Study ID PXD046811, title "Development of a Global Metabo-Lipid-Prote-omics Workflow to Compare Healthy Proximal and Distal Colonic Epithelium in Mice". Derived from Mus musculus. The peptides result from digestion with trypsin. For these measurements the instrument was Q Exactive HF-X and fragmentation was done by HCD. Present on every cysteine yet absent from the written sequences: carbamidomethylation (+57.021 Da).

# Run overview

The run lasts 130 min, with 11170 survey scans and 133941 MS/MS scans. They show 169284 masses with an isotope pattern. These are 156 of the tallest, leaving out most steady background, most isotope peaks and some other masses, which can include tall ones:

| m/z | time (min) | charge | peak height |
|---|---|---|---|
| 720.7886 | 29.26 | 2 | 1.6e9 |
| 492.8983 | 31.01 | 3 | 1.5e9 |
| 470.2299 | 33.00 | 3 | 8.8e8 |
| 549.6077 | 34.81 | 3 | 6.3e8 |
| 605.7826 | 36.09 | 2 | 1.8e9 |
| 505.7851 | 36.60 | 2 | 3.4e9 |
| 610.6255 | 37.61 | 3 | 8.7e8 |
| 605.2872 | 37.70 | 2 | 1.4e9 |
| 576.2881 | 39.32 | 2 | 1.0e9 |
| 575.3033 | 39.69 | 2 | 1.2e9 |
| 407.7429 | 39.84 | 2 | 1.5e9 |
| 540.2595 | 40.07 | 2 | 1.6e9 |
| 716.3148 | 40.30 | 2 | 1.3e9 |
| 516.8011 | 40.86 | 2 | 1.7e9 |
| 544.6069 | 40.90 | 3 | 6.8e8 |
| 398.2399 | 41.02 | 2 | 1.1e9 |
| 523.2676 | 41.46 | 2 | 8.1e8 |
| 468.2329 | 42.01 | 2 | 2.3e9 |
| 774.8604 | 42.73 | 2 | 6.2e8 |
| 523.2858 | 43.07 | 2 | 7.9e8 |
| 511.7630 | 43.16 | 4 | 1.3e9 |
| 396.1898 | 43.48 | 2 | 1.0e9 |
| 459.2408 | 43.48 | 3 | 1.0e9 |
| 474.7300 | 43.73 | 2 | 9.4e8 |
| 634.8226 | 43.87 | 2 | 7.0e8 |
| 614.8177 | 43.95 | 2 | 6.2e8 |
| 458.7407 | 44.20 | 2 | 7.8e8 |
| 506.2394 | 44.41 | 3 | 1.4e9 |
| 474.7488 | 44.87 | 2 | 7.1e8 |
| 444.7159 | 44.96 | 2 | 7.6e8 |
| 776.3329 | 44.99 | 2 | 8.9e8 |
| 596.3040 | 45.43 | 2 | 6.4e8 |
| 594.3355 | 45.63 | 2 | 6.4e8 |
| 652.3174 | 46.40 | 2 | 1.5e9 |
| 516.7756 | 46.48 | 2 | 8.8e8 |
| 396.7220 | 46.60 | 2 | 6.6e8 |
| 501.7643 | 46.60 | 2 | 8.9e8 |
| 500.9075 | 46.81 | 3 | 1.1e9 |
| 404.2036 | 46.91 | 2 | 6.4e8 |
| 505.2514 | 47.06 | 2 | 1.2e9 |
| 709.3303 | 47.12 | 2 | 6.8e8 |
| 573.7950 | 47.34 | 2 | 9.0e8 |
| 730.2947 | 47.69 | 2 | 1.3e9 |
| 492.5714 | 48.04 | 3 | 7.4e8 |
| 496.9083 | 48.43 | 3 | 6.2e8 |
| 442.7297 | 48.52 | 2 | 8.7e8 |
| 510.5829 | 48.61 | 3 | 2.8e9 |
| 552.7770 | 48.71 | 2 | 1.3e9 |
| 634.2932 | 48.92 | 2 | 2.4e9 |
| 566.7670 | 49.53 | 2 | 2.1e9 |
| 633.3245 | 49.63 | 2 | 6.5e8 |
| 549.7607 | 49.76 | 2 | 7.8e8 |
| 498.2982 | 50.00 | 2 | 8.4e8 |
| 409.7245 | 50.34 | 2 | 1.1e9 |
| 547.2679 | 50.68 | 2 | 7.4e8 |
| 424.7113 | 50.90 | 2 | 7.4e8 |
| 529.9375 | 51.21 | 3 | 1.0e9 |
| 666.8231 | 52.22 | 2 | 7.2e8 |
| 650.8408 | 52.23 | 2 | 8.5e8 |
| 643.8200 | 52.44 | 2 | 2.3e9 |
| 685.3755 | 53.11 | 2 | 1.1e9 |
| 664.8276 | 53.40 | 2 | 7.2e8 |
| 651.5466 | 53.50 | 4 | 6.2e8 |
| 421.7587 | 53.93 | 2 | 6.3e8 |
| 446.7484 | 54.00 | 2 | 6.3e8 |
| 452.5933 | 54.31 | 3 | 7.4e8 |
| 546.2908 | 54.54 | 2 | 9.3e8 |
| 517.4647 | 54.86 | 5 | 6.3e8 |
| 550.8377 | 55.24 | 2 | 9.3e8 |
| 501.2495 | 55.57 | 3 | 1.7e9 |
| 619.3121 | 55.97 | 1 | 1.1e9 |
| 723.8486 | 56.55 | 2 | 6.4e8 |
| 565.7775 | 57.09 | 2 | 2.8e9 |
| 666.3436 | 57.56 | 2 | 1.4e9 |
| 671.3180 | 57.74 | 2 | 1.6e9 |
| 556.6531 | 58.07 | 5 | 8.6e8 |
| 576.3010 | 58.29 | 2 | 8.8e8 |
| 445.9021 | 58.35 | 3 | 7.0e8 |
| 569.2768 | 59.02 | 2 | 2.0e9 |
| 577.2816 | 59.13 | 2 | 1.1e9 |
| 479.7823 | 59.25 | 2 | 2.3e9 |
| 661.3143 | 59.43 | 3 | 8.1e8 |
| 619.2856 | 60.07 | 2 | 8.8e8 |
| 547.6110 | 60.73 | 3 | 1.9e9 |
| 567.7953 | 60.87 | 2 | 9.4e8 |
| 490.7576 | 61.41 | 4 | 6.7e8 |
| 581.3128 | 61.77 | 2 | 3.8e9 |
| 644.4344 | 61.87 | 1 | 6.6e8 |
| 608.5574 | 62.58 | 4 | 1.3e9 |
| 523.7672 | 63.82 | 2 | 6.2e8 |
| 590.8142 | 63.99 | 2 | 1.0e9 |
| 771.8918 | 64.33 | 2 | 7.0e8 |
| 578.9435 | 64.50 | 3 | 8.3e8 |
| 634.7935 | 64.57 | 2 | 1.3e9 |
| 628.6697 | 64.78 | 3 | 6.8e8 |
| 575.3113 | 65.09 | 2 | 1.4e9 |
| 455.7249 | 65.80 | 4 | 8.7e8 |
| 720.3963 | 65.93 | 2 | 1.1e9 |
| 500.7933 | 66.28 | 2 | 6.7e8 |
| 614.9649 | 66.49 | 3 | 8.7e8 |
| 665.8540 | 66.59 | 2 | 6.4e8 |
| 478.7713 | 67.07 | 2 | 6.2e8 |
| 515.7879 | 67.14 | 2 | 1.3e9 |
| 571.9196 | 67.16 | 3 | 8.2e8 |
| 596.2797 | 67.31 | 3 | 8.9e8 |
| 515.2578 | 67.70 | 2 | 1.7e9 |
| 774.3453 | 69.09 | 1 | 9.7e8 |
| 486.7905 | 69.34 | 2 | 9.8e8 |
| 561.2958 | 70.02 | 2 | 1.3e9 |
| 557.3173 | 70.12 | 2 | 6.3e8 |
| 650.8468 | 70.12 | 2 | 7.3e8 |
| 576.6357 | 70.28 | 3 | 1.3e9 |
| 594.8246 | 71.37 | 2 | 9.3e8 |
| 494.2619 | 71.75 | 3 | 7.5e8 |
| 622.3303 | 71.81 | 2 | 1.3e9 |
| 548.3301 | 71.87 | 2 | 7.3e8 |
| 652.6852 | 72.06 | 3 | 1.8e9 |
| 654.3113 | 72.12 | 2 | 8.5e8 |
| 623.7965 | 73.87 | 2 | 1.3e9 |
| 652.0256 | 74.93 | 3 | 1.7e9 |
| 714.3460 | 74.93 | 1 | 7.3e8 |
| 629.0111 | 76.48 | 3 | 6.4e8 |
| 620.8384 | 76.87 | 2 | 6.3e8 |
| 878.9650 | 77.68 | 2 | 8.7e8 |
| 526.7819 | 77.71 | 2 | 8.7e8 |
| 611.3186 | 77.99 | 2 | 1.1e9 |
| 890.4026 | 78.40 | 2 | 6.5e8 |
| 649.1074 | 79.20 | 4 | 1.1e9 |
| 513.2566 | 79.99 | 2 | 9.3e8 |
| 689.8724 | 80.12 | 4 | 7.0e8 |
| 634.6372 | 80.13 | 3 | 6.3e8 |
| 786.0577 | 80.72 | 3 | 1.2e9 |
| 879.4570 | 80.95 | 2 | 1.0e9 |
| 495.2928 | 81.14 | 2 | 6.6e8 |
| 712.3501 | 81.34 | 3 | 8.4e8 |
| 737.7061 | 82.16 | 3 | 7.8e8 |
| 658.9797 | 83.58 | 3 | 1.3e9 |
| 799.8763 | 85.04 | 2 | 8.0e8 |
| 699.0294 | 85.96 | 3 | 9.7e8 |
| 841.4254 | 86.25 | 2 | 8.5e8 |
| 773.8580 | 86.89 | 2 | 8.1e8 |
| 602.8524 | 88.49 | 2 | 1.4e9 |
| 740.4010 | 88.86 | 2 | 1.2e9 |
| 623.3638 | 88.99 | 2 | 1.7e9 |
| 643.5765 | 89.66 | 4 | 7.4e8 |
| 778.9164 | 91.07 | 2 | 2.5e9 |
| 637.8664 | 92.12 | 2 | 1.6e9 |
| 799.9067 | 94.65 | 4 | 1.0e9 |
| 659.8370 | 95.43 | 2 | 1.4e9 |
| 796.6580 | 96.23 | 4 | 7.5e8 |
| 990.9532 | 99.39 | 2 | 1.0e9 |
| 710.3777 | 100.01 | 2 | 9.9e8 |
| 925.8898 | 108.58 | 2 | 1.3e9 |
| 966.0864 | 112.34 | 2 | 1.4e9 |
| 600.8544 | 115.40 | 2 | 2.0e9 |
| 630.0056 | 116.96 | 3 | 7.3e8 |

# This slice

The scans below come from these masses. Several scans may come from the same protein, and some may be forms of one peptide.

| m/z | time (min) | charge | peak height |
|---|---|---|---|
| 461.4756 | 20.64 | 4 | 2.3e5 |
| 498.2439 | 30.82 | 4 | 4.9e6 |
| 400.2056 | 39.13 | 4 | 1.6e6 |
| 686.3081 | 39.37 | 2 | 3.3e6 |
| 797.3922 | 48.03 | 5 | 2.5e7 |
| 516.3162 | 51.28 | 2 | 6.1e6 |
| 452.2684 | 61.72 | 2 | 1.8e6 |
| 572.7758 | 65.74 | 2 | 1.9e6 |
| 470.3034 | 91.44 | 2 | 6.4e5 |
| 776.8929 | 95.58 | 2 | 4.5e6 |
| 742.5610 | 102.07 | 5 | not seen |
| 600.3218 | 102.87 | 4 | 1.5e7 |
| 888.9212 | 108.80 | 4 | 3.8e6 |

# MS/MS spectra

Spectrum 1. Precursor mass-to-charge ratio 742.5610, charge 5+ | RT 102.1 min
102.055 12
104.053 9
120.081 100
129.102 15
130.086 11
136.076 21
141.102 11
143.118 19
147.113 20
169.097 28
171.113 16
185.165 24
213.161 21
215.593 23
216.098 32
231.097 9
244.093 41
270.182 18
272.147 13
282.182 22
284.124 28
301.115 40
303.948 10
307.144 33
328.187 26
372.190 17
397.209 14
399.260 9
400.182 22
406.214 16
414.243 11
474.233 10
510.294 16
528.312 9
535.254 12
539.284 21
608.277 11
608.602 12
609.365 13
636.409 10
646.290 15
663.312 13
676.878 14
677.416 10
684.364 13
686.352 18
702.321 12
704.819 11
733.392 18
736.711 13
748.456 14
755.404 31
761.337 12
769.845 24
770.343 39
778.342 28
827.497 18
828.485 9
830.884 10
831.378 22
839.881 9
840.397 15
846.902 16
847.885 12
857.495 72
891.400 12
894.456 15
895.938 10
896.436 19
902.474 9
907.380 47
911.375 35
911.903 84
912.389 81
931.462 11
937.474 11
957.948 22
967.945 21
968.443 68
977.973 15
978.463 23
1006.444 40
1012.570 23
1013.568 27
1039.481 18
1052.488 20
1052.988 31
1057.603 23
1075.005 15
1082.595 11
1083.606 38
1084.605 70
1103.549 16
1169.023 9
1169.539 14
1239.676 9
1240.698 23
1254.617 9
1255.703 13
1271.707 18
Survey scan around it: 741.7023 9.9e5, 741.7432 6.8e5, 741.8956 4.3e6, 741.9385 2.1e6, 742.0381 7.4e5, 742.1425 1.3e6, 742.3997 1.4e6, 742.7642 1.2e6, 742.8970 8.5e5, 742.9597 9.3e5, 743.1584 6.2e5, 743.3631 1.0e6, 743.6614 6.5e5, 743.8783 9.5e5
Peptide call: RMWPLAFGSGVGLGMAYSNCQHDFQAPYLLHGK
P(correct): 90%
Alternatives: none in contention
Protein: MICOS complex subunit Mic10 (Micos10, Q7TNS2)
Interpreted peaks: {"y1": 147.113, "y7++": 414.243, "y16++": 957.948, "y17++": 1039.481, "y18++": 1075.005, "y20++": 1169.023, "b3": 474.233, "b5": 684.364, "b6": 755.404, "b7": 902.474, "b10": 1103.549, "y1-H2O": 129.102, "y1-NH3": 130.086, "M immonium": 104.053, "F immonium": 120.081, "Y immonium": 136.076}

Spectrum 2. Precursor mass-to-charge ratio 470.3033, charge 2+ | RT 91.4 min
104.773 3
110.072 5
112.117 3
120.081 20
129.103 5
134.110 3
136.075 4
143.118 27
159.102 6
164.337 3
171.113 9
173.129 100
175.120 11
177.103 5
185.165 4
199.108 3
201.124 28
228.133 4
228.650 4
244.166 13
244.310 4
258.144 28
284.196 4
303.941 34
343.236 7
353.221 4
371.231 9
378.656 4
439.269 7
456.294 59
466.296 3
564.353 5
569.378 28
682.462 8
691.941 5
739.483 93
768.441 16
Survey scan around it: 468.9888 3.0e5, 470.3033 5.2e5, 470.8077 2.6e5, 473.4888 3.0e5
Peptide call: SLGLLPALR
P(correct): 99%
Alternatives: none in contention
Protein: Phosphatidylinositol 4,5-bisphosphate 5-phosphatase A (Inpp5j, P59644)
Interpreted peaks: {"y1": 175.120, "y4": 456.294, "y4++": 228.650, "y5": 569.378, "y6": 682.462, "y7": 739.483, "b2": 201.124, "b3": 258.144, "b4": 371.231, "y4-NH3": 439.269, "b4-H2O": 353.221, "a2": 173.129, "a4": 343.236, "internal LG-CO": 143.118, "internal LG": 171.113, "internal LGL": 284.196}

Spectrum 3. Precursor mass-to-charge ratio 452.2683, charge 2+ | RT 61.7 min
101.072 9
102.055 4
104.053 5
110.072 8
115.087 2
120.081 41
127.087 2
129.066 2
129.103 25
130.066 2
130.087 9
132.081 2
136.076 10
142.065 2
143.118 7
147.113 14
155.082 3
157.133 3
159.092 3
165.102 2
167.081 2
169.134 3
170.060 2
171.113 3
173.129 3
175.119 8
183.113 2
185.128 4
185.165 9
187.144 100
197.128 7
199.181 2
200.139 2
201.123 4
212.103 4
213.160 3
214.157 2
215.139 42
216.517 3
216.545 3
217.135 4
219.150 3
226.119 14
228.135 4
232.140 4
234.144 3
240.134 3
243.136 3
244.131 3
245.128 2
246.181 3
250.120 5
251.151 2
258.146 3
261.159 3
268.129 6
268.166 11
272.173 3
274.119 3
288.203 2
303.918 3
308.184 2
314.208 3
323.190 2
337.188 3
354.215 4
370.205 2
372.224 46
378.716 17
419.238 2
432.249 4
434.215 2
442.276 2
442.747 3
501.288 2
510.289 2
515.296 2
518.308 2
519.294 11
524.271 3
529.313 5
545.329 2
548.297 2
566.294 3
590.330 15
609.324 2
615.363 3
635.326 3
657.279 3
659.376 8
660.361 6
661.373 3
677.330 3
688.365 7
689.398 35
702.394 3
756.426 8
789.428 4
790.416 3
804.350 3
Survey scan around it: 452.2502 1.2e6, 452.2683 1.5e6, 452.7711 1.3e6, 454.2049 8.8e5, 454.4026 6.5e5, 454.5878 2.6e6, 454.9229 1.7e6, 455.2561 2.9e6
Peptide call: TLVAFPQK
P(correct): 99%
Alternatives: none in contention
Protein: NADH:ubiquinone oxidoreductase core subunit V3 (Ndufv3, Q3U422)
Interpreted peaks: {"y1": 147.113, "y3": 372.224, "y4": 519.294, "y5": 590.330, "y6": 689.398, "b2": 215.139, "b3": 314.208, "y1-H2O": 129.103, "y1-NH3": 130.087, "y2-NH3": 258.146, "y3-H2O": 354.215, "b2-H2O": 197.128, "a2": 187.144, "internal VA-CO": 143.118, "internal VA": 171.113, "internal LV-CO": 185.165, "internal LV": 213.160, "internal FP-CO": 217.135, "internal PQ": 226.119, "internal FP": 245.128, "Q immonium": 101.072, "F immonium": 120.081}

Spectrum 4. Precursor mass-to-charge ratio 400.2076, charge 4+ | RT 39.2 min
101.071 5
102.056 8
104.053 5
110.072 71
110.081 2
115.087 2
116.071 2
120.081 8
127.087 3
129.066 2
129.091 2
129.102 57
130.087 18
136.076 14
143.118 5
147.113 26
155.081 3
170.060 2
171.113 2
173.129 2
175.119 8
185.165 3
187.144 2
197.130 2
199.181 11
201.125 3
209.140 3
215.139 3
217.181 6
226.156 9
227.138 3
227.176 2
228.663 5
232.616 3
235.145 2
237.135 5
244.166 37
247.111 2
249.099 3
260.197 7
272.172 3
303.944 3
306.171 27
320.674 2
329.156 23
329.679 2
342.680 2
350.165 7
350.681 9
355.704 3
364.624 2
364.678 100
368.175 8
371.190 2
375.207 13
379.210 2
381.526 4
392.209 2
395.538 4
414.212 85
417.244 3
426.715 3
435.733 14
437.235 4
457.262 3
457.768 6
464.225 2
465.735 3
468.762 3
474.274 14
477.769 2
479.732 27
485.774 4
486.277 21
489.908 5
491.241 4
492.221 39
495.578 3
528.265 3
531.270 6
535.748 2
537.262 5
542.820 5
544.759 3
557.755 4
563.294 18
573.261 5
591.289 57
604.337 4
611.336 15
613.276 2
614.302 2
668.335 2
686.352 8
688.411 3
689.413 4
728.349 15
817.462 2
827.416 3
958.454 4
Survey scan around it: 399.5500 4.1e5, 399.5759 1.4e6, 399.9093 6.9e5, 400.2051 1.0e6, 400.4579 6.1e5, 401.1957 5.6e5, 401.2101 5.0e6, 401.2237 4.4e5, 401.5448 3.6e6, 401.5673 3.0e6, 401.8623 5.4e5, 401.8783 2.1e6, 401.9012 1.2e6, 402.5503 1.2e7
Peptide call: LKELDEEHSQELK
P(correct): 90%
Alternatives: none in contention
Protein: STE20-like serine/threonine-protein kinase (Slk, O54988)
Interpreted peaks: {"y1": 147.113, "y2": 260.197, "y5": 604.337, "y9++": 557.755, "y10++": 614.302, "y12+++": 495.578, "y1-H2O": 129.102, "y1-NH3": 130.087, "y7-H2O++": 426.715, "y8-H2O++": 491.241, "Q immonium": 101.071, "E immonium": 102.056, "H immonium": 110.072}

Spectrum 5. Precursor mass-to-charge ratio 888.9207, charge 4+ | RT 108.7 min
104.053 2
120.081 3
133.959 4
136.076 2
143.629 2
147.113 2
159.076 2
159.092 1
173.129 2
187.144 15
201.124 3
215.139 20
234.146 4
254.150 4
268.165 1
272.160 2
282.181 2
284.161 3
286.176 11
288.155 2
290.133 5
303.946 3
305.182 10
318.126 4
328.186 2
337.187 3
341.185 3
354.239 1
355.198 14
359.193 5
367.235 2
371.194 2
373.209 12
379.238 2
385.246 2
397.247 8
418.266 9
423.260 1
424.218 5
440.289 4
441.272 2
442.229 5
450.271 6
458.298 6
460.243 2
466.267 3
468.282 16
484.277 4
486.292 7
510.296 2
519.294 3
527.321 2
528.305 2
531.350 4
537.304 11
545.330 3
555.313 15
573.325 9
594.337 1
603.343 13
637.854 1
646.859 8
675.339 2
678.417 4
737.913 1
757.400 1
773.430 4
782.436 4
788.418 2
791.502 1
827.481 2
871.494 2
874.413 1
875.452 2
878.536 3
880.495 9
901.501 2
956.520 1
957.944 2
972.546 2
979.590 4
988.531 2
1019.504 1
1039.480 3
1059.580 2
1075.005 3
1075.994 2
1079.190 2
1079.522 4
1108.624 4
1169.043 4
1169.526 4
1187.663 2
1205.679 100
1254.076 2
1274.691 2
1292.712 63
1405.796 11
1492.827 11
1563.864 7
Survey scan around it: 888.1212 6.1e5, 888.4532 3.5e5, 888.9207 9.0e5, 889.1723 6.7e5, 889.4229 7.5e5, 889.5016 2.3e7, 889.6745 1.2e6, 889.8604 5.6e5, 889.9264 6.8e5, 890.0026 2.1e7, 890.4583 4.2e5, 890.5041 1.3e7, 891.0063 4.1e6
Against scan 1, the neutral mass is about 156.11 Da lighter. The peaks in common include that scan's y1, y16++, y17++, y18++ and y20++. Shifted by that mass: that scan's b3 to 318.126 (b2 here).
Peptide call: MWPLAFGSGVGLGMAYSNCQHDFQAPYLLHGK
P(correct): 90%
Alternatives: none in contention
Protein: MICOS complex subunit Mic10 (Micos10, Q7TNS2)
Interpreted peaks: {"y1": 147.113, "y7": 827.481, "y16++": 957.944, "y17++": 1039.480, "y18++": 1075.005, "y20++": 1169.043, "y22++": 1254.076, "y30+++": 1079.190, "b2": 318.126, "a2": 290.133, "M immonium": 104.053, "F immonium": 120.081, "Y immonium": 136.076, "W immonium": 159.092, "y30+++ isotope": 1079.522}
Probable co-eluting peptide: TLASLSPETSLFIIASK (2+, m/z 889.50): b2 215.139, y2 234.146, b3 286.176, y3 305.182, b4 373.209, y4 418.266, b5 486.292, y5 531.350, b6 573.325, y6 678.417, y7 791.502, y8 878.536, y9 979.590, y10 1108.624, y11 1205.679, y12 1292.712, y13 1405.796, y14 1492.827, y15 1563.864

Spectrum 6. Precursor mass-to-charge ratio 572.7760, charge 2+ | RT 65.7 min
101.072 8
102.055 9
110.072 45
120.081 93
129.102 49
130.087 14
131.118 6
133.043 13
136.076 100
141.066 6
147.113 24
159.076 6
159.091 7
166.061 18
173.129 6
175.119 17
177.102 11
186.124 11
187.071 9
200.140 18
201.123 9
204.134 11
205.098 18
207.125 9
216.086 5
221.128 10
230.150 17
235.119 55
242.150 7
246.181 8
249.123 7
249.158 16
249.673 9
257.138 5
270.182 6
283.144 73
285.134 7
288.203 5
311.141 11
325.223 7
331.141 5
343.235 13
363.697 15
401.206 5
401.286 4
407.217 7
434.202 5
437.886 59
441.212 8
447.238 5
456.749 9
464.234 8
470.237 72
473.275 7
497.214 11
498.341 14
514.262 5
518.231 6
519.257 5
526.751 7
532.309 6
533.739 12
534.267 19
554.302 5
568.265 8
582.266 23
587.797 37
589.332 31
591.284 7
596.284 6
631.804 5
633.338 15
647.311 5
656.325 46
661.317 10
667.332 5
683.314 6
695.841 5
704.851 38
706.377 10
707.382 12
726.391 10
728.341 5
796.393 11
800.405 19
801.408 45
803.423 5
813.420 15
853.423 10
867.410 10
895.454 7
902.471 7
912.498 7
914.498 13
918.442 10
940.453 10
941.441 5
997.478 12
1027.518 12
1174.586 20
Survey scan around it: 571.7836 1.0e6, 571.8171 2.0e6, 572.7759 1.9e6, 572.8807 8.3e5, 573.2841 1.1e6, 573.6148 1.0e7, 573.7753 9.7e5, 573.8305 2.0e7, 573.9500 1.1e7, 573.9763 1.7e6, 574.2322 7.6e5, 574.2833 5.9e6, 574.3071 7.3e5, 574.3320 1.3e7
Peptide call: FGSGYVSGWGK
P(correct): 99%
Alternatives: none in contention
Protein: Coagulation factor IX (F9, P16294)
Interpreted peaks: {"y1": 147.113, "y2": 204.134, "y4": 447.238, "y5": 534.267, "y6": 633.338, "y7": 796.393, "y8": 853.423, "y9": 940.453, "y10": 997.478, "b2": 205.098, "y1-H2O": 129.102, "y1-NH3": 130.087, "y2-H2O": 186.124, "b4-H2O": 331.141, "a2": 177.102, "F immonium": 120.081, "Y immonium": 136.076, "W immonium": 159.091}

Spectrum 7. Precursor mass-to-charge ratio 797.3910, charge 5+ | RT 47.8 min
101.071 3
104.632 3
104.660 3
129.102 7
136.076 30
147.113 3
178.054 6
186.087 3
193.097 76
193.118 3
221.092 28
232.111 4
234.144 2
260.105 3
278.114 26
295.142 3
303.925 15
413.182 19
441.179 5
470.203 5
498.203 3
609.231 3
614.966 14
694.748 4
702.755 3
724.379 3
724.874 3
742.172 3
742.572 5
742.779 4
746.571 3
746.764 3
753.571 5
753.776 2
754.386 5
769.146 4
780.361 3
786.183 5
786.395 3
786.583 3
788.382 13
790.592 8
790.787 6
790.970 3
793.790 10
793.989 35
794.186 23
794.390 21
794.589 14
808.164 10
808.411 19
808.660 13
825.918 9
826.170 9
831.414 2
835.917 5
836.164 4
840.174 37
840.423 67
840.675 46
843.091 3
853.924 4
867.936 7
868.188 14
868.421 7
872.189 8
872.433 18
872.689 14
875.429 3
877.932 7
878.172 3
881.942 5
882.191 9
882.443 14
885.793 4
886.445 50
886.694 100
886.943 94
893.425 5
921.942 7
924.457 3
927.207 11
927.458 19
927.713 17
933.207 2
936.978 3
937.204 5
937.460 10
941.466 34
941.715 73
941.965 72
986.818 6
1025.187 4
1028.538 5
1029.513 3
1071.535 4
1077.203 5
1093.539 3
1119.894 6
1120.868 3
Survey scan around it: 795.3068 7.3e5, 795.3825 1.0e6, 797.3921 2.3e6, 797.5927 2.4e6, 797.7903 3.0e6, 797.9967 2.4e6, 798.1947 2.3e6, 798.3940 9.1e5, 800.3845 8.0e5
Peptide call: GYGYGQGAGTLSTDKGESLGIKHEEAPGHRPTTNPNASK
P(correct): 90%
Alternatives: none in contention
Protein: Cysteine and glycine-rich protein 1 (Csrp1, P97315)
Interpreted peaks: {"y1": 147.113, "y2": 234.144, "y14++": 724.379, "y17+++": 614.966, "y24+++": 843.091, "y25+++": 885.793, "y28+++": 986.818, "y31+++": 1077.203, "y33+++": 1119.894, "b2": 221.092, "b3": 278.114, "b4": 441.179, "b5": 498.203, "b19++": 921.942, "y1-H2O": 129.102, "b3-H2O": 260.105, "b6-NH3": 609.231, "a2": 193.097, "a4": 413.182, "a5": 470.203, "prec-H2O^5": 793.790, "prec-NH3^5": 793.989, "internal GAG": 186.087, "Q immonium": 101.071, "Y immonium": 136.076, "y14++ isotope": 724.874, "prec-NH3^5 isotope": 794.186, "prec-NH3^5 2nd isotope": 794.390, "prec-NH3^5 3rd isotope": 794.589}

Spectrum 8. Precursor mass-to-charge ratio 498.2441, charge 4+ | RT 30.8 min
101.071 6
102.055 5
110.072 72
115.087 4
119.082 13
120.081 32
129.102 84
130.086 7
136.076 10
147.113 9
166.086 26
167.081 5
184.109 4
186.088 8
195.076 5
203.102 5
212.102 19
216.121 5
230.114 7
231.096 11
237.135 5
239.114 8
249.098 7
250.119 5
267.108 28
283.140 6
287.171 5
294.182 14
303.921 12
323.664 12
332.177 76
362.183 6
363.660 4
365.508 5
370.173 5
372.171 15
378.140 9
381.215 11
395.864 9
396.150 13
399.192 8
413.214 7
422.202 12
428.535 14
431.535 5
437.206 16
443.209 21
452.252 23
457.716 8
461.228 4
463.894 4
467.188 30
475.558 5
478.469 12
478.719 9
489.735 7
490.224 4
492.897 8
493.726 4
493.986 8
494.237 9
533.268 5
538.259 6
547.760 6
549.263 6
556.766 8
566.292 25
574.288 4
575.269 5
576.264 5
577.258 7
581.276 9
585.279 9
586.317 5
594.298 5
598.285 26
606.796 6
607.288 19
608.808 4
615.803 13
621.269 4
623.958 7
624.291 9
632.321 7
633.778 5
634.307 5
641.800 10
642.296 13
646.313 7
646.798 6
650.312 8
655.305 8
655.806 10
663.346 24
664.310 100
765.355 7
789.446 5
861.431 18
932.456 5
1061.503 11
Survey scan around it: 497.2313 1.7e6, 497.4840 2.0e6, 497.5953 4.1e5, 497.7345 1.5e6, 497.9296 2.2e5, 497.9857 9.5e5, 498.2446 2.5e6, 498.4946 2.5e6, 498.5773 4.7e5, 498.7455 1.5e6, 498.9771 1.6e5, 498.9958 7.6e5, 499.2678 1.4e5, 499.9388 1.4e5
Peptide call: HEEAPGHRPTTNPNASKF
P(correct): 99%
Alternatives: none in contention
Protein: Cysteine and glycine-rich protein 1 (Csrp1, P97315)
Interpreted peaks: {"y1": 166.086, "y2": 294.182, "y3": 381.215, "y4": 452.252, "y5": 566.292, "y6": 663.346, "y6++": 332.177, "b2": 267.108, "b3": 396.150, "b4": 467.188, "b6": 621.269, "b8++": 457.716, "b10++": 556.766, "b11++": 607.288, "b12++": 664.310, "b12+++": 443.209, "b13+++": 475.558, "y5-NH3": 549.263, "y6-NH3": 646.313, "y6-NH3++": 323.664, "b2-H2O": 249.098, "b3-H2O": 378.140, "b10-H2O++": 547.760, "b11-H2O++": 598.285, "b12-H2O++": 655.305, "b12-NH3++": 655.806, "a2": 239.114, "prec-NH3++++": 493.986, "internal NP-CO": 184.109, "internal NA": 186.088, "internal TT": 203.102, "internal NP": 212.102, "internal PNA": 283.140, "internal ASK": 287.171, "internal PNAS": 370.173, "E immonium": 102.055, "H immonium": 110.072, "F immonium": 120.081, "prec-NH3++++ isotope": 494.237}

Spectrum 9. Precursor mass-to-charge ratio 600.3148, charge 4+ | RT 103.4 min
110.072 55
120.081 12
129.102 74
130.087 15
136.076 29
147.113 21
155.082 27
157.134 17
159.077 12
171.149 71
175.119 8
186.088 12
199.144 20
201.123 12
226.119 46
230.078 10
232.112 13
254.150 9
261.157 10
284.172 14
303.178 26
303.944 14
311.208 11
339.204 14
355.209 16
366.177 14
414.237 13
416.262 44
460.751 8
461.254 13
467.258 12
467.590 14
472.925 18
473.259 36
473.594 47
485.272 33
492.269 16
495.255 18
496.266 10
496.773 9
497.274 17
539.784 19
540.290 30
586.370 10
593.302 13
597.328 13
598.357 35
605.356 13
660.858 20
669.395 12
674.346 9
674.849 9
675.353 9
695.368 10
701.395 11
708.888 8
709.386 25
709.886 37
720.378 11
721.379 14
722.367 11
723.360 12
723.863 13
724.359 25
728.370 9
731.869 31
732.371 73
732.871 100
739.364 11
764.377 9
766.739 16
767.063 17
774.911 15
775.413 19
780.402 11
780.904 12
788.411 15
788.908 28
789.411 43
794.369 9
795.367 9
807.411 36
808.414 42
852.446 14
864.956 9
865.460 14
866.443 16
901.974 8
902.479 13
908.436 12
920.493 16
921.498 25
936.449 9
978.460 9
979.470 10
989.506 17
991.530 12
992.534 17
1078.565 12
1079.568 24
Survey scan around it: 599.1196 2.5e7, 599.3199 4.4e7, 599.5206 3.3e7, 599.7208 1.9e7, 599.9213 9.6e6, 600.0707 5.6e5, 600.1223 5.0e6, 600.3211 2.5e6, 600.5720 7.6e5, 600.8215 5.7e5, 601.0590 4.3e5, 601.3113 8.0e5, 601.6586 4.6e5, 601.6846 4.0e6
Peptide call: VVDN[Deamidated]LQHLYNLVHLDLSYNK
P(correct): 75%
Alternatives: VVDNLQHLYN[Deamidated]LVHLDLSYNK, 5%; VVDNLQ[Deamidated]HLYNLVHLDLSYNK, 5%
Protein: Nischarin (Nisch, Q80TM9)
Interpreted peaks, taking the likeliest candidate: {"y1": 147.113, "y2": 261.157, "y6": 739.364, "y7": 852.446, "y8": 989.506, "y8++": 495.255, "y14++": 864.956, "y19+++": 767.063, "b2": 199.144, "b7": 807.411, "b8": 920.493, "b8++": 460.751, "y1-H2O": 129.102, "y1-NH3": 130.087, "b8-H2O": 902.479, "a2": 171.149, "H immonium": 110.072, "Y immonium": 136.076, "y14++ isotope": 865.460}

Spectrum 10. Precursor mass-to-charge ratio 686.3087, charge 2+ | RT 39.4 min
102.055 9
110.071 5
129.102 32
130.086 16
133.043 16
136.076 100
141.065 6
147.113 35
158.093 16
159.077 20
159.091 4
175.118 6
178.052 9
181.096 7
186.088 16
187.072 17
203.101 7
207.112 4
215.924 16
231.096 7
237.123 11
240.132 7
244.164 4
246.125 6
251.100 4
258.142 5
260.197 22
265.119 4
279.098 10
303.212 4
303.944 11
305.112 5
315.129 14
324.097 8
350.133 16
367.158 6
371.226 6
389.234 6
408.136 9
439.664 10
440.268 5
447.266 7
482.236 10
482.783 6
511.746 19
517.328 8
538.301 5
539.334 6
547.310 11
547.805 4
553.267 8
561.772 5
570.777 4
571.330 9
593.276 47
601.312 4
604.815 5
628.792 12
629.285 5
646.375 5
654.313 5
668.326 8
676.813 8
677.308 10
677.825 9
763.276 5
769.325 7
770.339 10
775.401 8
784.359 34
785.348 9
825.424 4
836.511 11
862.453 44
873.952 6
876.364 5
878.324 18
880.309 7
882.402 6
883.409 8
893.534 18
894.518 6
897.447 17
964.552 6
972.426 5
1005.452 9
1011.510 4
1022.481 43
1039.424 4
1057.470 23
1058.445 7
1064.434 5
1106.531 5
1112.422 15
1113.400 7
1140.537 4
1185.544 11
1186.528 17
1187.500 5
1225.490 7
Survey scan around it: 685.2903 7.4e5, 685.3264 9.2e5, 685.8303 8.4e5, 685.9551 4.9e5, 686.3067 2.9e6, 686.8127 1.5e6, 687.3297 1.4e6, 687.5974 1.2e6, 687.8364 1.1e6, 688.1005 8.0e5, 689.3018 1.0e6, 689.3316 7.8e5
Peptide call: DAYCSEEKELK
P(correct): 99%
Alternatives: none in contention
Protein: Microtubule-associated protein 1B (Map1b, P14873)
Interpreted peaks: {"y1": 147.113, "y2": 260.197, "y3": 389.234, "y4": 517.328, "y5": 646.375, "y7": 862.453, "y8": 1022.481, "y8++": 511.746, "y9": 1185.544, "y9++": 593.276, "y10++": 628.792, "b2": 187.072, "b3": 350.133, "b9": 1112.422, "b10": 1225.490, "y1-H2O": 129.102, "y1-NH3": 130.086, "y3-H2O": 371.226, "y8-NH3": 1005.452, "a2": 159.077, "prec-H2O++": 677.308, "internal EK-H2O": 240.132, "internal EK": 258.142, "E immonium": 102.055, "C(cam) immonium": 133.043, "Y immonium": 136.076}

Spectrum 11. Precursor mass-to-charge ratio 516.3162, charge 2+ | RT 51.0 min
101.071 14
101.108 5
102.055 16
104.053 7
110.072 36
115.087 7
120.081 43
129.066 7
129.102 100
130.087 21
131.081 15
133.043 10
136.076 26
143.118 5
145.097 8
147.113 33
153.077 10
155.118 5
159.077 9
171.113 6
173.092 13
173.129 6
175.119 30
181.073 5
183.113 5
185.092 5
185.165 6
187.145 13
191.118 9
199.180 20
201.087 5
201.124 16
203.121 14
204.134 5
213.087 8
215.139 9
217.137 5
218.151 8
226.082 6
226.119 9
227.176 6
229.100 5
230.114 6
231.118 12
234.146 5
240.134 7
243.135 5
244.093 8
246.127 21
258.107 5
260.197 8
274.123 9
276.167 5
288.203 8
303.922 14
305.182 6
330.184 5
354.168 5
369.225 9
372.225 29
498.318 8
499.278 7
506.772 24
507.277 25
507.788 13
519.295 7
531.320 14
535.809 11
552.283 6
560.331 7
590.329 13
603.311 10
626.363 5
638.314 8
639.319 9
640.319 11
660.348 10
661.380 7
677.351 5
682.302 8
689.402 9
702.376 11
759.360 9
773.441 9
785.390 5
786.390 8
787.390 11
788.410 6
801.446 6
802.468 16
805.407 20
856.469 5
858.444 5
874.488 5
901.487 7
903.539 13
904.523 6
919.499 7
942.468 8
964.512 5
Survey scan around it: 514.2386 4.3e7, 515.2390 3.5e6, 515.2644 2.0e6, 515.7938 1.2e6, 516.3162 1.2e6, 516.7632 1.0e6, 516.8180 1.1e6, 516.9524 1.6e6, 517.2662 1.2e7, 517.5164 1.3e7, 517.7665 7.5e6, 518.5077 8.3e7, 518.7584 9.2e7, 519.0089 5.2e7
Compared with scan 3, this peptide measures about 128.10 Da heavier. Shared peaks include scan 3's y1, y3, y4, y5 and y6.
Peptide call: KTLVAFPQK
P(correct): 99%
Alternatives: none in contention
Protein: NADH:ubiquinone oxidoreductase core subunit V3 (Ndufv3, Q3U422)
Interpreted peaks: {"y1": 147.113, "y3": 372.225, "y4": 519.295, "y5": 590.329, "y6": 689.402, "y8": 903.539, "y1-H2O": 129.102, "y1-NH3": 130.087, "a1": 101.108, "Q immonium": 101.071, "F immonium": 120.081}

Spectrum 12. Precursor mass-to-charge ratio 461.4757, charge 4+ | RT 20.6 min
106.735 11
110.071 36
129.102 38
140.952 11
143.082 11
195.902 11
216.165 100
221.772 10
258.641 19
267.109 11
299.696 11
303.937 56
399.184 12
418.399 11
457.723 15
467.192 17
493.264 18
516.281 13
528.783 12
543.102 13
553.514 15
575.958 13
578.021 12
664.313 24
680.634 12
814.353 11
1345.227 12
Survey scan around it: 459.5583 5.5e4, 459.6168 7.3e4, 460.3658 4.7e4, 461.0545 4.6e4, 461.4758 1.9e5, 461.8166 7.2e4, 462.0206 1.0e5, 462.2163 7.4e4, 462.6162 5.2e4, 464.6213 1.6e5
Against scan 8, the neutral mass is about 147.07 Da lighter. Recurring here: scan 8's b2, b4, b8++ and b12++. Moved by the same mass, divided by the ion's charge: scan 8's y6 to 516.281 (y5 here), y6++ to 258.641 (y5++ here).
Peptide call: HEEAPGHRPTTNPNASK
P(correct): 90%
Alternatives: none in contention
Protein: Cysteine and glycine-rich protein 1 (Csrp1, P97315)
Interpreted peaks: {"y5": 516.281, "y5++": 258.641, "b2": 267.109, "b4": 467.192, "b8++": 457.723, "b12++": 664.313, "y1-H2O": 129.102, "H immonium": 110.071}

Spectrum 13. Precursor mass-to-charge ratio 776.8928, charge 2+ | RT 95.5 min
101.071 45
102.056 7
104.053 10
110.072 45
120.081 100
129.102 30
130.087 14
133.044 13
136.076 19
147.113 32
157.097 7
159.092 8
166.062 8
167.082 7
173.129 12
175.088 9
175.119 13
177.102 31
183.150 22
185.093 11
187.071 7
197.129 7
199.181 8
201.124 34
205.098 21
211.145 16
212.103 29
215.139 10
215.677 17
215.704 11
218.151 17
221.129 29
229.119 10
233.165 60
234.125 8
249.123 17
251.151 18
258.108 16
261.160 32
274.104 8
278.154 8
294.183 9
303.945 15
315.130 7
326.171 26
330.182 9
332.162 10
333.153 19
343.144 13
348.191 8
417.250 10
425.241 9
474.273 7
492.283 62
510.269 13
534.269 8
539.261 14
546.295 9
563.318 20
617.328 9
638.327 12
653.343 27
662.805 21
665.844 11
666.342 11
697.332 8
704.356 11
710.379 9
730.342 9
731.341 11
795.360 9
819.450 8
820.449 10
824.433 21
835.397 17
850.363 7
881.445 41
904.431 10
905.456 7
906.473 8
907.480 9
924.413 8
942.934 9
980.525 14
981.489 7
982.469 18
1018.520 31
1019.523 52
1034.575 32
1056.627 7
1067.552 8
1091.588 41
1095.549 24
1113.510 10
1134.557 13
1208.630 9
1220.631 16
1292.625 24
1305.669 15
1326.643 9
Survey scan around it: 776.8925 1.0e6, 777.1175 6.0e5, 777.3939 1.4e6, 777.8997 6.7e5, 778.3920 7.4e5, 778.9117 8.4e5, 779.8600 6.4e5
Peptide call: GFQEGPLNFAPTFK
P(correct): 99%
Alternatives: none in contention
Protein: Phosphatidylinositol 4,5-bisphosphate 5-phosphatase A (Inpp5j, P59644)
Interpreted peaks: {"y1": 147.113, "y2": 294.183, "y4": 492.283, "y5": 563.318, "y6": 710.379, "y7": 824.433, "y9": 1034.575, "y10": 1091.588, "y10++": 546.295, "y11": 1220.631, "b2": 205.098, "b3": 333.153, "y1-H2O": 129.102, "y1-NH3": 130.087, "y4-H2O": 474.273, "y12-H2O++": 665.844, "y12-NH3++": 666.342, "a2": 177.102, "internal QEG": 315.130, "Q immonium": 101.071, "E immonium": 102.056, "F immonium": 120.081}
Probable co-eluting peptide: TFPLDVGSVVGYSGR (2+, m/z 777.40): y1 175.119, b2 249.123, y5 539.261, y6 638.327, y9 881.445, y11 1095.549, y12 1208.630

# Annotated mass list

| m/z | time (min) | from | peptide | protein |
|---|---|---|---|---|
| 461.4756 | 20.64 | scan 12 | HEEAPGHRPTTNPNASK | Csrp1 |
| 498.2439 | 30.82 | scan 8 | HEEAPGHRPTTNPNASKF | Csrp1 |
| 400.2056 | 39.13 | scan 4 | LKELDEEHSQELK | Slk |
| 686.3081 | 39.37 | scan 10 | DAYCSEEKELK | Map1b |
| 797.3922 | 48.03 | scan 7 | GYGYGQGAGTLSTDKGESLGIKHEEAPGHRPTTNPNASK | Csrp1 |
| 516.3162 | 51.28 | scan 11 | KTLVAFPQK | Ndufv3 |
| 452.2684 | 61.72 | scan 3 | TLVAFPQK | Ndufv3 |
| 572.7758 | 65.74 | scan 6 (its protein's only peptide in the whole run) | FGSGYVSGWGK | F9 (rests on one peptide) |
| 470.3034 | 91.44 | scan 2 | SLGLLPALR | Inpp5j |
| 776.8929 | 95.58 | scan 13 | GFQEGPLNFAPTFK | Inpp5j |
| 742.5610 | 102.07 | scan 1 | RMWPLAFGSGVGLGMAYSNCQHDFQAPYLLHGK | Micos10 |
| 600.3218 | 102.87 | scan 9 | VVDN[Deamidated]LQHLYNLVHLDLSYNK (site uncertain) | Nisch |
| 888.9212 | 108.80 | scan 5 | MWPLAFGSGVGLGMAYSNCQHDFQAPYLLHGK | Micos10 |

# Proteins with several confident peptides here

- Scans 1 and 5: 2 peptides of MICOS complex subunit Mic10 (Micos10, Q7TNS2). These scans cover residues 39-71 of its 76 residues.
- Scans 2 and 13: 2 peptides of Phosphatidylinositol 4,5-bisphosphate 5-phosphatase A (Inpp5j, P59644). These scans cover residues 643-656 and 954-962 of its 1003 residues.
- Scans 3 and 11: 2 peptides of NADH:ubiquinone oxidoreductase core subunit V3 (Ndufv3, Q3U422). These scans cover residues 119-127 of its 468 residues.
- Scans 7, 8 and 12: 3 peptides of Cysteine and glycine-rich protein 1 (Csrp1, P97315). These scans cover residues 70-109 of its 193 residues.